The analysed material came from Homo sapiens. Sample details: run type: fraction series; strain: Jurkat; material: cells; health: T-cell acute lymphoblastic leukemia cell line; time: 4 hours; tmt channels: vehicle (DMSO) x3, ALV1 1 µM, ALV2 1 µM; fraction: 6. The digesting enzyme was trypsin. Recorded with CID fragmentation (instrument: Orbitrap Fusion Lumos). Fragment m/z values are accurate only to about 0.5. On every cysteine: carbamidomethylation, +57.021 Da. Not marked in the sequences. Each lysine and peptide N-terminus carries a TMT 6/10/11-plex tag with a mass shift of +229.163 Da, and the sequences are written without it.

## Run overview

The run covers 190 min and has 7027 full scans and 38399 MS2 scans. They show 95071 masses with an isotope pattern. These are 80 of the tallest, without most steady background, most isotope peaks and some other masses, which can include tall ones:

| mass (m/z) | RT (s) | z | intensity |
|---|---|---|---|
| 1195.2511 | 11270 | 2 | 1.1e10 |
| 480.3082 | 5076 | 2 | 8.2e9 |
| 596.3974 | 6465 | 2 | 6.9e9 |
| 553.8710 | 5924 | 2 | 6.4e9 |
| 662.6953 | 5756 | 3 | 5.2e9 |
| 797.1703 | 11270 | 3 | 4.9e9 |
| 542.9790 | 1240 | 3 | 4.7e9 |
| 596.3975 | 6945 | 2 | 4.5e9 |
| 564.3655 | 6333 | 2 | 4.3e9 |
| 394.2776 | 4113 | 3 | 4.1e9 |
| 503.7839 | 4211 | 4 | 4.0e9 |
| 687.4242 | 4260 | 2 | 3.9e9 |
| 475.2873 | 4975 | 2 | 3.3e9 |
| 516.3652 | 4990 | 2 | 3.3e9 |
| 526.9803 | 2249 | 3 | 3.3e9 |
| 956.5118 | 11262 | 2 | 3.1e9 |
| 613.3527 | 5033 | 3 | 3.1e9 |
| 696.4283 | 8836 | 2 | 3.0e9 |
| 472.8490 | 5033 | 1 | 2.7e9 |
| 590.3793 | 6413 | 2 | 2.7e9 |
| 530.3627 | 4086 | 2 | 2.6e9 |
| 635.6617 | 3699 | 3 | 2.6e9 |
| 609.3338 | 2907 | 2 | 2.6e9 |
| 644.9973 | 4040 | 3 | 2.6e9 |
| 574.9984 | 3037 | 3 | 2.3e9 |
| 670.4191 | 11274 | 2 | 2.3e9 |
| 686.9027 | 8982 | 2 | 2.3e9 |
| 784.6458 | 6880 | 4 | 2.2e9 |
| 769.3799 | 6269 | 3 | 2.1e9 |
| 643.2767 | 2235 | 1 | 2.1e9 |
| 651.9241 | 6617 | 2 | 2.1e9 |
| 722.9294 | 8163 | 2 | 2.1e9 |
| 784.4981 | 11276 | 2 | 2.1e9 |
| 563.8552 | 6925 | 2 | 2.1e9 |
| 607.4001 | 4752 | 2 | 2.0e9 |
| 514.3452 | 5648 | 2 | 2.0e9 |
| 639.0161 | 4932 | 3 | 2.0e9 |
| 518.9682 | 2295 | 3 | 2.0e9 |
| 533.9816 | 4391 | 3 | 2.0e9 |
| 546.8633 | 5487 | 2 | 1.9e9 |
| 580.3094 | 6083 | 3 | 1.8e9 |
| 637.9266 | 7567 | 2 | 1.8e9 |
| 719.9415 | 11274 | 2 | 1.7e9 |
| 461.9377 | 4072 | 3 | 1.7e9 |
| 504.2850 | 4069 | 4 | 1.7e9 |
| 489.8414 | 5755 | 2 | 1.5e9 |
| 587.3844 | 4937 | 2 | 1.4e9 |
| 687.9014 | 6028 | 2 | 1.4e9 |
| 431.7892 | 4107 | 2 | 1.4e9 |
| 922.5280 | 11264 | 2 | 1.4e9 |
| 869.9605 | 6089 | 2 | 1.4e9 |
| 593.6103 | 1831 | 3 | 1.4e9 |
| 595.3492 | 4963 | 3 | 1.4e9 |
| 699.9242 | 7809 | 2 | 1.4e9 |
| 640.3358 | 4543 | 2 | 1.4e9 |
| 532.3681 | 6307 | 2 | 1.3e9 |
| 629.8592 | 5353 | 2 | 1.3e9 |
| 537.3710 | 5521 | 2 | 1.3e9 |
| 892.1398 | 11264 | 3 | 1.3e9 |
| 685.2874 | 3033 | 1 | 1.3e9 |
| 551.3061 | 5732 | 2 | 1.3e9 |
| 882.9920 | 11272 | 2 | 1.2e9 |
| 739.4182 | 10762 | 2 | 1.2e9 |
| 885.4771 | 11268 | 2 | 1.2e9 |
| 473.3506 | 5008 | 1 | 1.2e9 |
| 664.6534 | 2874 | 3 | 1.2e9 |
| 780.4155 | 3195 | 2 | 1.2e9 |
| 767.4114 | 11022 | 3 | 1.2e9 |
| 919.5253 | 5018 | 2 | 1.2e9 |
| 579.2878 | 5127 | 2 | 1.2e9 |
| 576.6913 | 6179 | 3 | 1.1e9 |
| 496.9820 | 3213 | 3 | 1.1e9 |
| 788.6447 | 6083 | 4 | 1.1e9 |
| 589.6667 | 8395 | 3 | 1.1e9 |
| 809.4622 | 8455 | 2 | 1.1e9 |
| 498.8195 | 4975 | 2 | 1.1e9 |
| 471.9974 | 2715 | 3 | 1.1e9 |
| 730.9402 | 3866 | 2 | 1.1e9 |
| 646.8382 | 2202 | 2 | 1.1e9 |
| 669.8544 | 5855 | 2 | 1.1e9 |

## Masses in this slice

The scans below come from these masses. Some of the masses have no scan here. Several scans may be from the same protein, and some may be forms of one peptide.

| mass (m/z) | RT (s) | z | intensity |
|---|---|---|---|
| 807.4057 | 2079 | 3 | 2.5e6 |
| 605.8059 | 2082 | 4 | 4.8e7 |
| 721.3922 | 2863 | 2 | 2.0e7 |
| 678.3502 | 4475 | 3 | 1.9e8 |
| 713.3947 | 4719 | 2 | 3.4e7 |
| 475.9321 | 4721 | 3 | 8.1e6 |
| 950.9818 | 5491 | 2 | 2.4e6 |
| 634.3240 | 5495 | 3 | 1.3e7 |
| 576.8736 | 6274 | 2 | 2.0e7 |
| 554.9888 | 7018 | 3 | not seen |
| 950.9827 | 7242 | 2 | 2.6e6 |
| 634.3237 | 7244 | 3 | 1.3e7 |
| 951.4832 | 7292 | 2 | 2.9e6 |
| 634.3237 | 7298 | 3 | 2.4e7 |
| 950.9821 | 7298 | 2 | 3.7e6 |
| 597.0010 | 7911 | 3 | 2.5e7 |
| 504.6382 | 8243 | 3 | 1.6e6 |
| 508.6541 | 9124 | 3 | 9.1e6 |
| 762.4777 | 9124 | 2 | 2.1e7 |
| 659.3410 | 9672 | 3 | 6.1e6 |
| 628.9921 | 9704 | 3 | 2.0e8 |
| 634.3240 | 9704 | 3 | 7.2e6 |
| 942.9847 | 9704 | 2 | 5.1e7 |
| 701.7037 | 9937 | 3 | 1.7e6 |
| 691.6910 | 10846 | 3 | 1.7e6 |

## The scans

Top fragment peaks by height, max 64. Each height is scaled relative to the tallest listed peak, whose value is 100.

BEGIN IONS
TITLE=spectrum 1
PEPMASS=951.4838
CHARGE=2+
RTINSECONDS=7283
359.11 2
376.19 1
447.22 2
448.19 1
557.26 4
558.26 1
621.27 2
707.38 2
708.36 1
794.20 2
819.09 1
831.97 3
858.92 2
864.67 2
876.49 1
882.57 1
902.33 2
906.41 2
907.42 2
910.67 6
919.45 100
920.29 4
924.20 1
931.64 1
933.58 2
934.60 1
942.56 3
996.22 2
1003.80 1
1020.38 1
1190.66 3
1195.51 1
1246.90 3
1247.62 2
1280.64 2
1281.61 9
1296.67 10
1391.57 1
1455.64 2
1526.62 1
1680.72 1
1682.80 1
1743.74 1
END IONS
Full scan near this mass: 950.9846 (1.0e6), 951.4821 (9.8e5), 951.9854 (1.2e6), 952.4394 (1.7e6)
Fragment assignments:
ion	m/z
y(1)	376.19
y(2)	447.22
y(4)	707.38
y(6)	907.42
y(9)	1281.61
b(3)	621.27
b(8)	1195.51
precursor-H2O 2+	942.56
Call: EM(ox)DNFLAQ(deam)MEAK
How sure: 0.55
Next best: EM(ox)DNFLAQMEAK with an M+1 precursor (0.25); EM(ox)DN(deam)FLAQMEAK (0.05)
A deamidated peptide is hard to tell from a heavier isotope of the unmodified one.
From: DnaJ homolog subfamily C member 9 (DNAJC9, Q8WXX5)

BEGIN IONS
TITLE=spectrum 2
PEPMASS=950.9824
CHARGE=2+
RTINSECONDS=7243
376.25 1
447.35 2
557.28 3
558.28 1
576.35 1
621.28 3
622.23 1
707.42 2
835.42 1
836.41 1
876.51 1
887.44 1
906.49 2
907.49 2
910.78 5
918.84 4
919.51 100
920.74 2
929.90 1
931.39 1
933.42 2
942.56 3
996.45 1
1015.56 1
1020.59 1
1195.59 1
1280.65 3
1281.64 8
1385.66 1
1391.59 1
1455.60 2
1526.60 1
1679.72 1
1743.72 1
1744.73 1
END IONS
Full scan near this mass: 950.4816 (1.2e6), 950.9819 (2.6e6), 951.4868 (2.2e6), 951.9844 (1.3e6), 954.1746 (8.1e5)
Fragment assignments:
ion	m/z
y(1)	376.25
y(2)	447.35
y(3)	576.35
y(4)	707.42
y(5)	835.42
y(6)	906.49
y(9)	1280.65
b(3)	621.28
b(3) M+1	622.23
Call: EM(ox)DNFLAQMEAK
How sure: 0.90
Next best: none
From: DnaJ homolog subfamily C member 9 (DNAJC9, Q8WXX5)

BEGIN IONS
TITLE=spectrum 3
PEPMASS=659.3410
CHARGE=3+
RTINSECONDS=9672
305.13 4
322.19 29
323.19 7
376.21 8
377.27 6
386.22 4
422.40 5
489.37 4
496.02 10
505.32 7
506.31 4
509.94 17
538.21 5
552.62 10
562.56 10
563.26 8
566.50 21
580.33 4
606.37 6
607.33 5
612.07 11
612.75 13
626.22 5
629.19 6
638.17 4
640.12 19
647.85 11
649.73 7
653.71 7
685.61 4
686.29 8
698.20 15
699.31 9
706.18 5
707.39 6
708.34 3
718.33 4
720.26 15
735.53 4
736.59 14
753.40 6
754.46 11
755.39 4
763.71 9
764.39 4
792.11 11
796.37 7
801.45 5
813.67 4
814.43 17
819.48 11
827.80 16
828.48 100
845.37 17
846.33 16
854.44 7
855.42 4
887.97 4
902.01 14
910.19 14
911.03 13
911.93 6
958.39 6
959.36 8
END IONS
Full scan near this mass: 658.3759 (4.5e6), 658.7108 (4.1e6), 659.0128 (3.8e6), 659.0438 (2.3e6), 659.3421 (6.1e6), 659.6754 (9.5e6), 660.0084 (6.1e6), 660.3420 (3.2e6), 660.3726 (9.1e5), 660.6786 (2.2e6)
Fragment assignments:
ion	m/z
y(2)	322.19
y(4)	538.21
y(5)	698.20
y(6)	845.37
y(7)	958.39
b(1)	386.22
b(3)	580.33
b(7) 2+	509.94
b(8) 2+	566.50
b(9) 2+	640.12
b(10) 2+	720.26
b(11) 2+	763.71
b(12) 2+	827.80
b(5)-NH3	707.39
b(6)-NH3	854.44
b(11)-H2O 2+	754.46
y(5) M+1	699.31
b(5)-NH3 M+1	708.34
b(6)-NH3 M+1	855.42
Call: RPPSGFFLFCSEFR
How sure: 0.99
Next best: none
From: High mobility group protein B3 (HMGB3, O15347)

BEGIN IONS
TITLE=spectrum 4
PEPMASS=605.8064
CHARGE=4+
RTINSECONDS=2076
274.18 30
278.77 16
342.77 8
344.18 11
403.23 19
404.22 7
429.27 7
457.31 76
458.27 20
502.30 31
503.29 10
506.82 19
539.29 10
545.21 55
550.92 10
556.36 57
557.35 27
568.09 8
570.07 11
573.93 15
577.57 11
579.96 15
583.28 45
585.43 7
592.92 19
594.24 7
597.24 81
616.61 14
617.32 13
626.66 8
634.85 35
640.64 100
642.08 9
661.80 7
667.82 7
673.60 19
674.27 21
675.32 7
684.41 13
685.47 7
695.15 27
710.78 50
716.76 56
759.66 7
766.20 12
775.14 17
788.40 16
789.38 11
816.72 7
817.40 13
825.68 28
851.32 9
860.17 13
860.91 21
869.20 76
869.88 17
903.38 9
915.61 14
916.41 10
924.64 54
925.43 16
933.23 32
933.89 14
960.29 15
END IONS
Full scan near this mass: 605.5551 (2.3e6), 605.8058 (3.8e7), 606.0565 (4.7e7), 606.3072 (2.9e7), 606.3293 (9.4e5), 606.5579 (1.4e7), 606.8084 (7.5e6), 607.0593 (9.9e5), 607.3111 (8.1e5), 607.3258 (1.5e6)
Fragment assignments:
ion	m/z
y(2)	274.18
y(3)	403.23
y(4)	502.30
y(5)	617.32
y(6)	674.27
y(7)	788.40
y(8)	903.38
y(10) 2+	585.43
y(11) 2+	642.08
y(12) 2+	710.78
y(13) 2+	775.14
y(14) 2+	825.68
y(14) 3+	550.92
y(15) 2+	869.20
y(16) 2+	933.23
b(1)	344.18
b(2)	457.31
b(3)	556.36
b(4)	684.41
b(8) 2+	570.07
b(9) 2+	626.66
b(10) 2+	695.15
b(11) 2+	759.66
b(12) 3+	545.21
b(13) 3+	583.28
b(15) 2+	960.29
b(15) 3+	640.64
a(2)	429.27
y(3) M+1	404.22
b(2) M+1	458.27
y(4) M+1	503.29
b(3) M+1	557.35
y(6) M+1	675.32
b(4) M+1	685.47
Call: NIVQSTEHLHEDNGDVEVR
How sure: 0.99
Next best: none
From: ATPase family AAA domain-containing protein 2 (ATAD2, Q6PL18)

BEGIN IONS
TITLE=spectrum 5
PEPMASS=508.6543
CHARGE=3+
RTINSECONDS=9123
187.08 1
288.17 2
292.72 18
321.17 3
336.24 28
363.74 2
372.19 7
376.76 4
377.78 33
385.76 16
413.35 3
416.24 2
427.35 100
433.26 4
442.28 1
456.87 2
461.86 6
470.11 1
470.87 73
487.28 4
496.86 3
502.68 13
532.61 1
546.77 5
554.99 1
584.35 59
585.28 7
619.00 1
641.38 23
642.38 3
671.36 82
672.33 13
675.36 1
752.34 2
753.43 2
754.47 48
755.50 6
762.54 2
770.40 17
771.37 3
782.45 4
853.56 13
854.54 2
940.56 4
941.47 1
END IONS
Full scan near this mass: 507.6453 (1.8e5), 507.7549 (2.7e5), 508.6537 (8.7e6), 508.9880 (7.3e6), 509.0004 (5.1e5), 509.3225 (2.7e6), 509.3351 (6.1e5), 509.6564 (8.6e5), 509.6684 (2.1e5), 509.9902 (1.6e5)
Fragment assignments:
ion	m/z
y(2)	288.17
y(3)	416.24
y(4)	487.28
y(6)	671.36
y(6) 2+	336.24
y(7)	770.40
y(7) 2+	385.76
b(5)	641.38
b(5) 2+	321.17
b(6)	754.47
b(6) 2+	377.78
b(7)	853.56
b(7) 2+	427.35
y(7)-H2O 2+	376.76
y(8)-H2O 2+	433.26
y(5) 2+ or b(4) 2+	292.72
y(9) 2+ or b(8) 2+	470.87
y(5) or b(4)	584.35
precursor-H2O 3+	502.68
b(5) M+1	642.38
y(6) M+1	672.33
b(6) M+1	755.50
y(7) M+1	771.37
b(7) M+1	854.54
Call: ALGLGLVSPAQLR
How sure: 0.99
Next best: none
From: ATP synthase mitochondrial F1 complex assembly factor 1 (ATPAF1, Q5TC12)

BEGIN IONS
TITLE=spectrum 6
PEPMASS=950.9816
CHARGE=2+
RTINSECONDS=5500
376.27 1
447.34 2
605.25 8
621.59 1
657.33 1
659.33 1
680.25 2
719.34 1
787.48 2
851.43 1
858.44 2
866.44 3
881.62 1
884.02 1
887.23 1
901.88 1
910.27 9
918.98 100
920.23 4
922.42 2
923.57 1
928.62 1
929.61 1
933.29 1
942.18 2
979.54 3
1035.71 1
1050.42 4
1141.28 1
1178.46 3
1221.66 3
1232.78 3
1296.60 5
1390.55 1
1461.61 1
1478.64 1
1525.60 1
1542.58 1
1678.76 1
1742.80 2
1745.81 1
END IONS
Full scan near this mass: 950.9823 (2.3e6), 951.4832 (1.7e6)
Fragment assignments:
ion	m/z
y(1)	376.27
y(5)	851.43
y(6)	922.42
y(9)	1296.60
b(3)	605.25
b(5)	866.44
b(6)	979.54
b(7)	1050.42
b(8)	1178.46
y(6) M+1	923.57
Call: EMDNFLAQM(ox)EAK
How sure: 0.99
Next best: none
From: DnaJ homolog subfamily C member 9 (DNAJC9, Q8WXX5)

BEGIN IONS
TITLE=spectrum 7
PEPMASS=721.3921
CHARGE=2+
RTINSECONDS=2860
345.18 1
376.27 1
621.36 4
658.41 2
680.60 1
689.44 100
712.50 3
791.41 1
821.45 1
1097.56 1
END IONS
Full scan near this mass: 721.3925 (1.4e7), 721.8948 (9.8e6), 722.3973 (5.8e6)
Fragment assignments:
ion	m/z
y(1)	376.27
y(5)	821.45
y(7)	1097.56
b(1)	345.18
b(3)	621.36
b(5)	791.41
precursor-H2O 2+	712.50
Call: DFEVAM(ox)QK
How sure: 0.90
Next best: none
From: ATPase family AAA domain-containing protein 2 (ATAD2, Q6PL18)

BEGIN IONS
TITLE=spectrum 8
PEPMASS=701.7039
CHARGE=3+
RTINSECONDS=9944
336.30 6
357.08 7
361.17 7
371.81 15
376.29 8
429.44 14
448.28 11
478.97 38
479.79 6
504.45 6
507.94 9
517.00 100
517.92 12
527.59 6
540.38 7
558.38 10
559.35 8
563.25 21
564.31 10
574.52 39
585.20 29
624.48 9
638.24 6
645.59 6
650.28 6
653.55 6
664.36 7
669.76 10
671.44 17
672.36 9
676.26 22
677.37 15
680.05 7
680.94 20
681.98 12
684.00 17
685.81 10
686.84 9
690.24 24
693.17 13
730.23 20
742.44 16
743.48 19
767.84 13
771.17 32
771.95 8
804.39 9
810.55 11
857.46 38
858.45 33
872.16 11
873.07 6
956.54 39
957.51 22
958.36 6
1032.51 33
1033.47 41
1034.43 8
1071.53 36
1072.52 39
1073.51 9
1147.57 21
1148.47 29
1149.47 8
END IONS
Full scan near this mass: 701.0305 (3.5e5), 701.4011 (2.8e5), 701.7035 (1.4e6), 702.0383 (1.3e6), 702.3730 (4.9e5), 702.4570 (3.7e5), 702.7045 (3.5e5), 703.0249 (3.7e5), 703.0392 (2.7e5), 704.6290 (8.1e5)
Fragment assignments:
ion	m/z
y(3)	361.17
y(4)	448.28
y(5)	563.25
y(6)	676.26
y(7)	804.39
y(9)	1032.51
y(9) 2+	517.00
y(10)	1147.57
y(10) 2+	574.52
b(4)	558.38
b(5)	671.44
b(6)	742.44
b(7)	857.46
b(8)	956.54
b(8) 2+	478.97
b(9)	1071.53
b(11) 2+	650.28
b(13) 2+	771.17
b(4)-H2O	540.38
y(5) M+1	564.31
b(5) M+1	672.36
b(8) M+1	957.51
Call: IGASLADVDPMQLDSSVR
How sure: 0.99
Next best: none
From: ATPase family AAA domain-containing protein 2 (ATAD2, Q6PL18)

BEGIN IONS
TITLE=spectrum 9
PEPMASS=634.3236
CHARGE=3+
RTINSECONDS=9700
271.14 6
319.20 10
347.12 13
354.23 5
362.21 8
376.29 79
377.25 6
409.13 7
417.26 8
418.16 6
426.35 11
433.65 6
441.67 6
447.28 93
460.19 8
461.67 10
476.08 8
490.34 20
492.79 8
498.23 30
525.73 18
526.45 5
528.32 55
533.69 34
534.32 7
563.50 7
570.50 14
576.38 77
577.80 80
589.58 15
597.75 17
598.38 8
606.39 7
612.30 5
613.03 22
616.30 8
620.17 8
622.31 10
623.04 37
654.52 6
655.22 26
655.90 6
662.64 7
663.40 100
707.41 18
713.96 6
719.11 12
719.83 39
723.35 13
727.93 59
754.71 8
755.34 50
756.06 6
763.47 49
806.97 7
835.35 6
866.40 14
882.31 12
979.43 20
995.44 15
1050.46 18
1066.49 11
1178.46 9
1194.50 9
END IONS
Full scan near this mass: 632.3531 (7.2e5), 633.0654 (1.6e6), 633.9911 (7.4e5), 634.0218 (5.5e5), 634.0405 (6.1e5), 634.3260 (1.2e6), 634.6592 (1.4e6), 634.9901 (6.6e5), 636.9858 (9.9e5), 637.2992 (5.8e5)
The same neutral mass as scan 6, in a different charge state, but 70 min later. Recurring here: that scan's b(5), b(6), b(7), b(8) and y(1).
Fragment assignments:
ion	m/z
y(1)	376.29
y(2)	447.28
y(3)	576.38
y(4)	723.35
y(4) 2+	362.21
y(5) 2+	426.35
y(6) 2+	461.67
b(5)	866.40
b(6)	979.43
b(7)	1050.46
b(7) 2+	525.73
b(8)	1178.46
b(9) 2+	663.40
b(10) 2+	727.93
b(11) 2+	763.47
b(9)-H2O 2+	654.52
b(2) or b(6) 2+	490.34
y(1) M+1	377.25
Call: EMDNFLAQM(ox)EAK
How sure: 0.90
Next best: EM(ox)DNFLAQMEAK (0.05)
The site of the modification is ambiguous.
From: DnaJ homolog subfamily C member 9 (DNAJC9, Q8WXX5)

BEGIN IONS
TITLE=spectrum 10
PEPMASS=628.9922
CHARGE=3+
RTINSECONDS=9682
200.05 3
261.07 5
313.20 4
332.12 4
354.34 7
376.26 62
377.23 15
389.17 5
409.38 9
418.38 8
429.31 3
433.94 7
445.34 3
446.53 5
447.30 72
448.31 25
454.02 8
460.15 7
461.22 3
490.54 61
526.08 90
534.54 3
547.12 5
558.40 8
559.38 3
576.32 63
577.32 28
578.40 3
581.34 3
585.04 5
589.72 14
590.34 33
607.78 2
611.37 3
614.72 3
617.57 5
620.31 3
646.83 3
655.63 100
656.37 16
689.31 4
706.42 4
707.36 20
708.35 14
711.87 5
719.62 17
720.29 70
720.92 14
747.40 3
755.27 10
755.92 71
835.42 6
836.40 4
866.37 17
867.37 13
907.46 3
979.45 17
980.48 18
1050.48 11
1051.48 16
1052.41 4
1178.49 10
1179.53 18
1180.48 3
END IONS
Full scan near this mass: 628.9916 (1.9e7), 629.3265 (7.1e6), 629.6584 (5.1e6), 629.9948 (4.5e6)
Relative to scan 6, this peptide measures about 15.99 Da lighter. The peaks in common include that scan's b(5), b(6), b(7), b(8) and y(1). Moved by the same mass: scan 6's y(5) to 835.42.
Fragment assignments:
ion	m/z
y(1)	376.26
y(2)	447.30
y(3)	576.32
y(4)	707.36
y(4) 2+	354.34
y(5)	835.42
y(5) 2+	418.38
b(5)	866.37
b(6)	979.45
b(6) 2+	490.54
b(7)	1050.48
b(7) 2+	526.08
b(8)	1178.49
b(8) 2+	589.72
b(9) 2+	655.63
b(10) 2+	720.29
y(2)-H2O	429.31
y(3)-H2O	558.40
y(1) M+1	377.23
y(2) M+1	448.31
y(3) M+1	577.32
Call: EMDNFLAQMEAK
How sure: 0.99
Next best: none
From: DnaJ homolog subfamily C member 9 (DNAJC9, Q8WXX5)

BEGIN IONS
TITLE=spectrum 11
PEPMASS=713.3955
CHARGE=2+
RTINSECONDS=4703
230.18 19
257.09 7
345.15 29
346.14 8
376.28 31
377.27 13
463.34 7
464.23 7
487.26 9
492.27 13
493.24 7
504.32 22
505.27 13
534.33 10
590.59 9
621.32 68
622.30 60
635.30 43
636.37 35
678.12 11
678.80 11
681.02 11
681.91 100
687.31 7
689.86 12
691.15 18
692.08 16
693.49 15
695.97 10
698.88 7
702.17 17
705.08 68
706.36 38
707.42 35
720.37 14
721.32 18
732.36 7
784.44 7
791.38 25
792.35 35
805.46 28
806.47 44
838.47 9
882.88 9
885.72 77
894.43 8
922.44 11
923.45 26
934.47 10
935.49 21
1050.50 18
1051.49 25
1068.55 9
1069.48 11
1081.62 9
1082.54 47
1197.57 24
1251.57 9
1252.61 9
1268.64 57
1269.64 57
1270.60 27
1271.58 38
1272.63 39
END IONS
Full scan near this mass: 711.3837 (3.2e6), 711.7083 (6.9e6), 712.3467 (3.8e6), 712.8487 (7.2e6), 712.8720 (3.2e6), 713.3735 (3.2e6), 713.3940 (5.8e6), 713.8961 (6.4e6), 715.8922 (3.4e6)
Relative to scan 7, this peptide measures about 15.99 Da lighter. Shared peaks include that scan's b(1), b(3), b(5) and y(1). Shifted by that mass: that scan's y(5) to 805.46, y(7) to 1081.62.
Fragment assignments:
ion	m/z
y(1)	376.28
y(2)	504.32
y(3)	635.30
y(4)	706.36
y(5)	805.46
y(6)	934.47
y(7)	1081.62
b(1)	345.15
b(2)	492.27
b(3)	621.32
b(4)	720.37
b(5)	791.38
b(6)	922.44
b(7)	1050.50
y(2)-NH3	487.26
a(2)	464.23
a(6)	894.43
Call: DFEVAMQK
How sure: 0.99
Next best: none
From: ATPase family AAA domain-containing protein 2 (ATAD2, Q6PL18)

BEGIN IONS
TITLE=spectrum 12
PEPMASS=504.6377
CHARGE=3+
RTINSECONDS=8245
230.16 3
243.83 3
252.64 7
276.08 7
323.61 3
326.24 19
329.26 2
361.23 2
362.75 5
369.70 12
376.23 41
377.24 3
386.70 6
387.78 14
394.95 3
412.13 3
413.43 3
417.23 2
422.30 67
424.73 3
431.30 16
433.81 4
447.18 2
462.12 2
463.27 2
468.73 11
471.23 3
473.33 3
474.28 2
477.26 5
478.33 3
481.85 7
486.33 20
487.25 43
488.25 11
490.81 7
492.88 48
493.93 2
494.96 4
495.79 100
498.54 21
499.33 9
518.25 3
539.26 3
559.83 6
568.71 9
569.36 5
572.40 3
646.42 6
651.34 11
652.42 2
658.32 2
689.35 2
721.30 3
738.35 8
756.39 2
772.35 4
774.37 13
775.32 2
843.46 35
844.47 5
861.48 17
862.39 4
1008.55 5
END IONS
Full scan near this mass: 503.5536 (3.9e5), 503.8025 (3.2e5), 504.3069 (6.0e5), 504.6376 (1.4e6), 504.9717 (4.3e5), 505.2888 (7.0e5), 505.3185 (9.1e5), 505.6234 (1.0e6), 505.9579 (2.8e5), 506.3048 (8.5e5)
Fragment assignments:
ion	m/z
y(1)	376.23
y(2) 2+	252.64
y(3)	651.34
y(3) 2+	326.24
y(4)	738.35
y(4) 2+	369.70
y(5) 2+	433.81
b(1)	329.26
b(4)	646.42
b(5)	774.37
b(5) 2+	387.78
b(6)	861.48
b(6) 2+	431.30
b(7)	1008.55
b(8) 2+	568.71
y(2)-H2O	486.33
y(2)-NH3	487.25
b(6)-H2O	843.46
b(6)-H2O 2+	422.30
b(7)-H2O 2+	495.79
a(3)	471.23
y(1) M+1	377.24
y(2)-NH3 M+1	488.25
y(3) M+1	652.42
b(5) M+1	775.32
b(6) M+1	862.39
Call: VGIFQSFQK
How sure: 0.99
Next best: none
From: Probable ATP-dependent RNA helicase DDX28 (DDX28, Q9NUL7)

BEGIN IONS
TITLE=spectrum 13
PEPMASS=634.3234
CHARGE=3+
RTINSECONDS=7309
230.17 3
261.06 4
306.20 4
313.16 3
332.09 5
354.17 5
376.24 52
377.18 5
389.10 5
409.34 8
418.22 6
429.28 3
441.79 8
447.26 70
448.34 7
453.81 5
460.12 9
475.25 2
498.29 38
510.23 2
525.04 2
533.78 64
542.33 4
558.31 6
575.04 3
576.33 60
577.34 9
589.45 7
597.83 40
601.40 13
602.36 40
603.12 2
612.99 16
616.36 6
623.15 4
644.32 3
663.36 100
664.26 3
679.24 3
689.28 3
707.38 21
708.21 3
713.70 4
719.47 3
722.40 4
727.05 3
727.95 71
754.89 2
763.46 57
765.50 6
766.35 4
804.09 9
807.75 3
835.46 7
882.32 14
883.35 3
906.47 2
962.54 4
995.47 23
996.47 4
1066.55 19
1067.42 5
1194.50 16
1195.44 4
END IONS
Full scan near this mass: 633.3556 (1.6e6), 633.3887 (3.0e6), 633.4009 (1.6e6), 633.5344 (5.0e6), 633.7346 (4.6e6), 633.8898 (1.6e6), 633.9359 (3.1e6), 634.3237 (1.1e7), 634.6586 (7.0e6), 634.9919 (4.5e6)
Same precursor as scan 9, but 40 min earlier. A modification may sit on another residue here, which would move the fragments between the two sites. The peaks in common include that scan's b(9) 2+, b(10) 2+, b(11) 2+, y(1), y(2) and y(3).
Fragment assignments:
ion	m/z
y(1)	376.24
y(2)	447.26
y(3)	576.33
y(4)	707.38
y(4) 2+	354.17
y(5)	835.46
y(5) 2+	418.22
y(6)	906.47
y(6) 2+	453.81
y(7) 2+	510.23
b(5)	882.32
b(5) 2+	441.79
b(6)	995.47
b(6) 2+	498.29
b(7)	1066.55
b(7) 2+	533.78
b(8)	1194.50
b(8) 2+	597.83
b(9) 2+	663.36
b(10) 2+	727.95
b(11) 2+	763.46
y(2)-H2O	429.28
y(3)-H2O	558.31
y(1) M+1	377.18
y(2) M+1	448.34
y(3) M+1	577.34
y(4) M+1	708.21
b(5) M+1	883.35
b(6) M+1	996.47
b(7) M+1	1067.42
b(8) M+1	1195.44
Call: EM(ox)DNFLAQMEAK
How sure: 0.99
Next best: none
From: DnaJ homolog subfamily C member 9 (DNAJC9, Q8WXX5)

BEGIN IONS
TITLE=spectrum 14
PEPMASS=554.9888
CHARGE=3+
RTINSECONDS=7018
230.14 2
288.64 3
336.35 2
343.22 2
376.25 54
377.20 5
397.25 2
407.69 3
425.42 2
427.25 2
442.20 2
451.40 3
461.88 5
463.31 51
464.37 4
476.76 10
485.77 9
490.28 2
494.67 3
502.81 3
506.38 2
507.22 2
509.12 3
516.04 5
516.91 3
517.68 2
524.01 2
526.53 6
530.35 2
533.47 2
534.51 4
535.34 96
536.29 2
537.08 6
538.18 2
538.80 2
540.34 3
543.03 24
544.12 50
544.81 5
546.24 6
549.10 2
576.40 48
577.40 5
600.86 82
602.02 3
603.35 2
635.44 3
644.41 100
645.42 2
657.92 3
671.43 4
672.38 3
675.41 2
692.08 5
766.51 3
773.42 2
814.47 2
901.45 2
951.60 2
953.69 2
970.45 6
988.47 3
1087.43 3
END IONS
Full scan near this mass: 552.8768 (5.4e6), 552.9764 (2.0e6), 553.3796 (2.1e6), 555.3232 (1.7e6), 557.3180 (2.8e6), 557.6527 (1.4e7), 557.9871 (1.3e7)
Fragment assignments:
ion	m/z
y(1)	376.25
y(2)	463.31
y(3)	576.40
y(3) 2+	288.64
y(4)	675.41
b(5)	814.47
b(5) 2+	407.69
b(6) 2+	451.40
b(7)	988.47
b(8)	1087.43
b(8) 2+	544.12
b(9) 2+	600.86
b(10) 2+	644.41
b(7)-H2O	970.45
b(7)-H2O 2+	485.77
b(8)-H2O 2+	535.34
y(1) M+1	377.20
y(2) M+1	464.37
y(3) M+1	577.40
Call: QPMDLSSVISK
How sure: 0.99
Next best: none
From: ATPase family AAA domain-containing protein 2 (ATAD2, Q6PL18)

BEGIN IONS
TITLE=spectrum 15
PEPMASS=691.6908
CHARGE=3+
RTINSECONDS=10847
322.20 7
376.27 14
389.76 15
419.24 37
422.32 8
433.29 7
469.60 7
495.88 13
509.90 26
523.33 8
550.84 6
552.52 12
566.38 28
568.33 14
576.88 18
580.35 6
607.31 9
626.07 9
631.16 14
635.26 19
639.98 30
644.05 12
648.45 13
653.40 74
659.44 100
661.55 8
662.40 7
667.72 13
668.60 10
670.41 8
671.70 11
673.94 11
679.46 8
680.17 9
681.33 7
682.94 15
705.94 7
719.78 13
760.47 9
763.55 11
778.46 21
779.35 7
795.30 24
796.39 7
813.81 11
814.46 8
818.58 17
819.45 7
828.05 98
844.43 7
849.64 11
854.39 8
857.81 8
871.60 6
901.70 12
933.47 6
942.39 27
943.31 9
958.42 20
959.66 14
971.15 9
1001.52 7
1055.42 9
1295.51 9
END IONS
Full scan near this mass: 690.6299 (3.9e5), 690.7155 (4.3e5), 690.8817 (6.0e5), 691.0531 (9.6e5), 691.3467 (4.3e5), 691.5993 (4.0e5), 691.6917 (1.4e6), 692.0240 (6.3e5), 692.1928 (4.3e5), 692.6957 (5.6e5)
Relative to scan 3, the neutral mass is about 97.05 Da heavier. Recurring here: scan 3's b(3), b(7) 2+, b(8) 2+, b(9) 2+, b(10) 2+, b(11) 2+ and b(12) 2+. Shifted by that mass: scan 3's y(2) to 419.24 (y(3) here), y(4) to 635.26 (y(5) here), y(5) to 795.30 (y(6) here), y(6) to 942.39 (y(7) here), y(7) to 1055.42 (y(8) here).
Fragment assignments:
ion	m/z
y(3)	419.24
y(5)	635.26
y(6)	795.30
y(7)	942.39
y(8)	1055.42
y(14) 2+	844.43
b(3)	580.35
b(6)	871.60
b(7) 2+	509.90
b(8) 2+	566.38
b(9) 2+	639.98
b(10) 2+	719.78
b(11) 2+	763.55
b(12) 2+	828.05
b(13) 2+	901.70
b(14) 3+	653.40
b(6)-NH3	854.39
b(7)-NH3	1001.52
y(6) M+1	796.39
y(7) M+1	943.31
Call: RPPSGFFLFCSEFRP
How sure: 0.99
Next best: none
From: High mobility group protein B3 (HMGB3, O15347)

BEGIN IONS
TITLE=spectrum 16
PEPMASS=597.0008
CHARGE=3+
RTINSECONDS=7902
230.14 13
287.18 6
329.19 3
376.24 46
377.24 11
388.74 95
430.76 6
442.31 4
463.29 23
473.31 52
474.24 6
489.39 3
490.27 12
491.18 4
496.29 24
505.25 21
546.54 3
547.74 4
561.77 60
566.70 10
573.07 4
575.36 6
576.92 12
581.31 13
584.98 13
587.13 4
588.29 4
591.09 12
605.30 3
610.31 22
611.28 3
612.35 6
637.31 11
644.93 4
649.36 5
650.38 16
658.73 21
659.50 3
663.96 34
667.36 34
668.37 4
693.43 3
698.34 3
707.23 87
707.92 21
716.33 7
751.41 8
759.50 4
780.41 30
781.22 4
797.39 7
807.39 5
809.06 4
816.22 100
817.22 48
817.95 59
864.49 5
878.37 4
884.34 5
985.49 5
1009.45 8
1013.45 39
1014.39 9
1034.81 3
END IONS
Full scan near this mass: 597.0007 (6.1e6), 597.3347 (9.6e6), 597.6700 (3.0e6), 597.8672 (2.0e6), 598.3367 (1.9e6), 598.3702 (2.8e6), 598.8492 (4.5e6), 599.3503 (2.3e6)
Fragment assignments:
ion	m/z
y(1)	376.24
y(2)	473.31
y(4) 2+	388.74
y(7) 2+	576.92
b(2)	490.27
b(3)	637.31
b(4)	797.39
b(5)	884.34
b(6)	1013.45
b(8) 2+	658.73
y(3)-NH3	612.35
y(4)-NH3	759.50
y(9) 2+ or b(9) 2+	707.23
precursor-H2O 3+	591.09
y(2) M+1	474.24
b(2) M+1	491.18
b(6) M+1	1014.39
Call: FLFCSEFRPK
How sure: 0.99
Next best: none
From: High mobility group protein B3 (HMGB3, O15347)

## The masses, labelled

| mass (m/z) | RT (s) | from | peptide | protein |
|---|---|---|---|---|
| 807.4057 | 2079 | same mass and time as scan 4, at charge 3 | NIVQSTEHLHEDNGDVEVR | ATAD2 |
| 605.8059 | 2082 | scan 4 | NIVQSTEHLHEDNGDVEVR | ATAD2 |
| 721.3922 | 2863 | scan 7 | DFEVAM(ox)QK | ATAD2 |
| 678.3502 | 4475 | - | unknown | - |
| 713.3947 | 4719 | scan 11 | DFEVAMQK | ATAD2 |
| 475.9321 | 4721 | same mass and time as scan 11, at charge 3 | DFEVAMQK | ATAD2 |
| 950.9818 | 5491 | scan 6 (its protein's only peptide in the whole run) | EMDNFLAQM(ox)EAK | DNAJC9 (rests on one peptide) |
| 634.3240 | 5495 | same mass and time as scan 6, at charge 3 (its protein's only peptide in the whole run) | EMDNFLAQM(ox)EAK | DNAJC9 (rests on one peptide) |
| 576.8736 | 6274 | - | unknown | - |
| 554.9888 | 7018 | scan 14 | QPMDLSSVISK | ATAD2 |
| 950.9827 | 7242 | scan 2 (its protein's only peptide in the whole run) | EM(ox)DNFLAQMEAK | DNAJC9 (rests on one peptide) |
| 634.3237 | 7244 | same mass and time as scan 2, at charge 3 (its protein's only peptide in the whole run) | EM(ox)DNFLAQMEAK | DNAJC9 (rests on one peptide) |
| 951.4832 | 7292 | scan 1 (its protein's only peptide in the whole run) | EM(ox)DNFLAQ(deam)MEAK (uncertain) | DNAJC9 (rests on one peptide) |
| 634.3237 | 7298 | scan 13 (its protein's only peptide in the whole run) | EM(ox)DNFLAQMEAK | DNAJC9 (rests on one peptide) |
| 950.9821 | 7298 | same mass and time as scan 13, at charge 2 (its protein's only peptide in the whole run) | EM(ox)DNFLAQMEAK | DNAJC9 (rests on one peptide) |
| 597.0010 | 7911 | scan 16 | FLFCSEFRPK | HMGB3 |
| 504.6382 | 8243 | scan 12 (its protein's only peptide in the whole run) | VGIFQSFQK | DDX28 (rests on one peptide) |
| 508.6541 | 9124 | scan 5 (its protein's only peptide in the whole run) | ALGLGLVSPAQLR | ATPAF1 (rests on one peptide) |
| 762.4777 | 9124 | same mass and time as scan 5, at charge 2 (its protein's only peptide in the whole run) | ALGLGLVSPAQLR | ATPAF1 (rests on one peptide) |
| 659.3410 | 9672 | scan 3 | RPPSGFFLFCSEFR | HMGB3 |
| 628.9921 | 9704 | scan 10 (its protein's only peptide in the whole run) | EMDNFLAQMEAK | DNAJC9 (rests on one peptide) |
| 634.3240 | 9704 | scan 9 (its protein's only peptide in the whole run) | EMDNFLAQM(ox)EAK (site uncertain) | DNAJC9 (rests on one peptide) |
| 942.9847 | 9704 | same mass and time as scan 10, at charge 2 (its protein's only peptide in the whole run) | EMDNFLAQMEAK | DNAJC9 (rests on one peptide) |
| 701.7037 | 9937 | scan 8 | IGASLADVDPMQLDSSVR | ATAD2 |
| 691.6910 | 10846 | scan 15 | RPPSGFFLFCSEFRP | HMGB3 |

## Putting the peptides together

- Scans 3, 15 and 16: 3 peptides of High mobility group protein B3 (HMGB3, O15347). These scans cover residues 95-110 of its 200 residues.
- Scans 4, 7, 8, 11 and 14: 4 peptides of ATPase family AAA domain-containing protein 2 (ATAD2, Q6PL18). These scans cover residues 137-155, 407-424, 678-685 and 1027-1037 of its 1390 residues.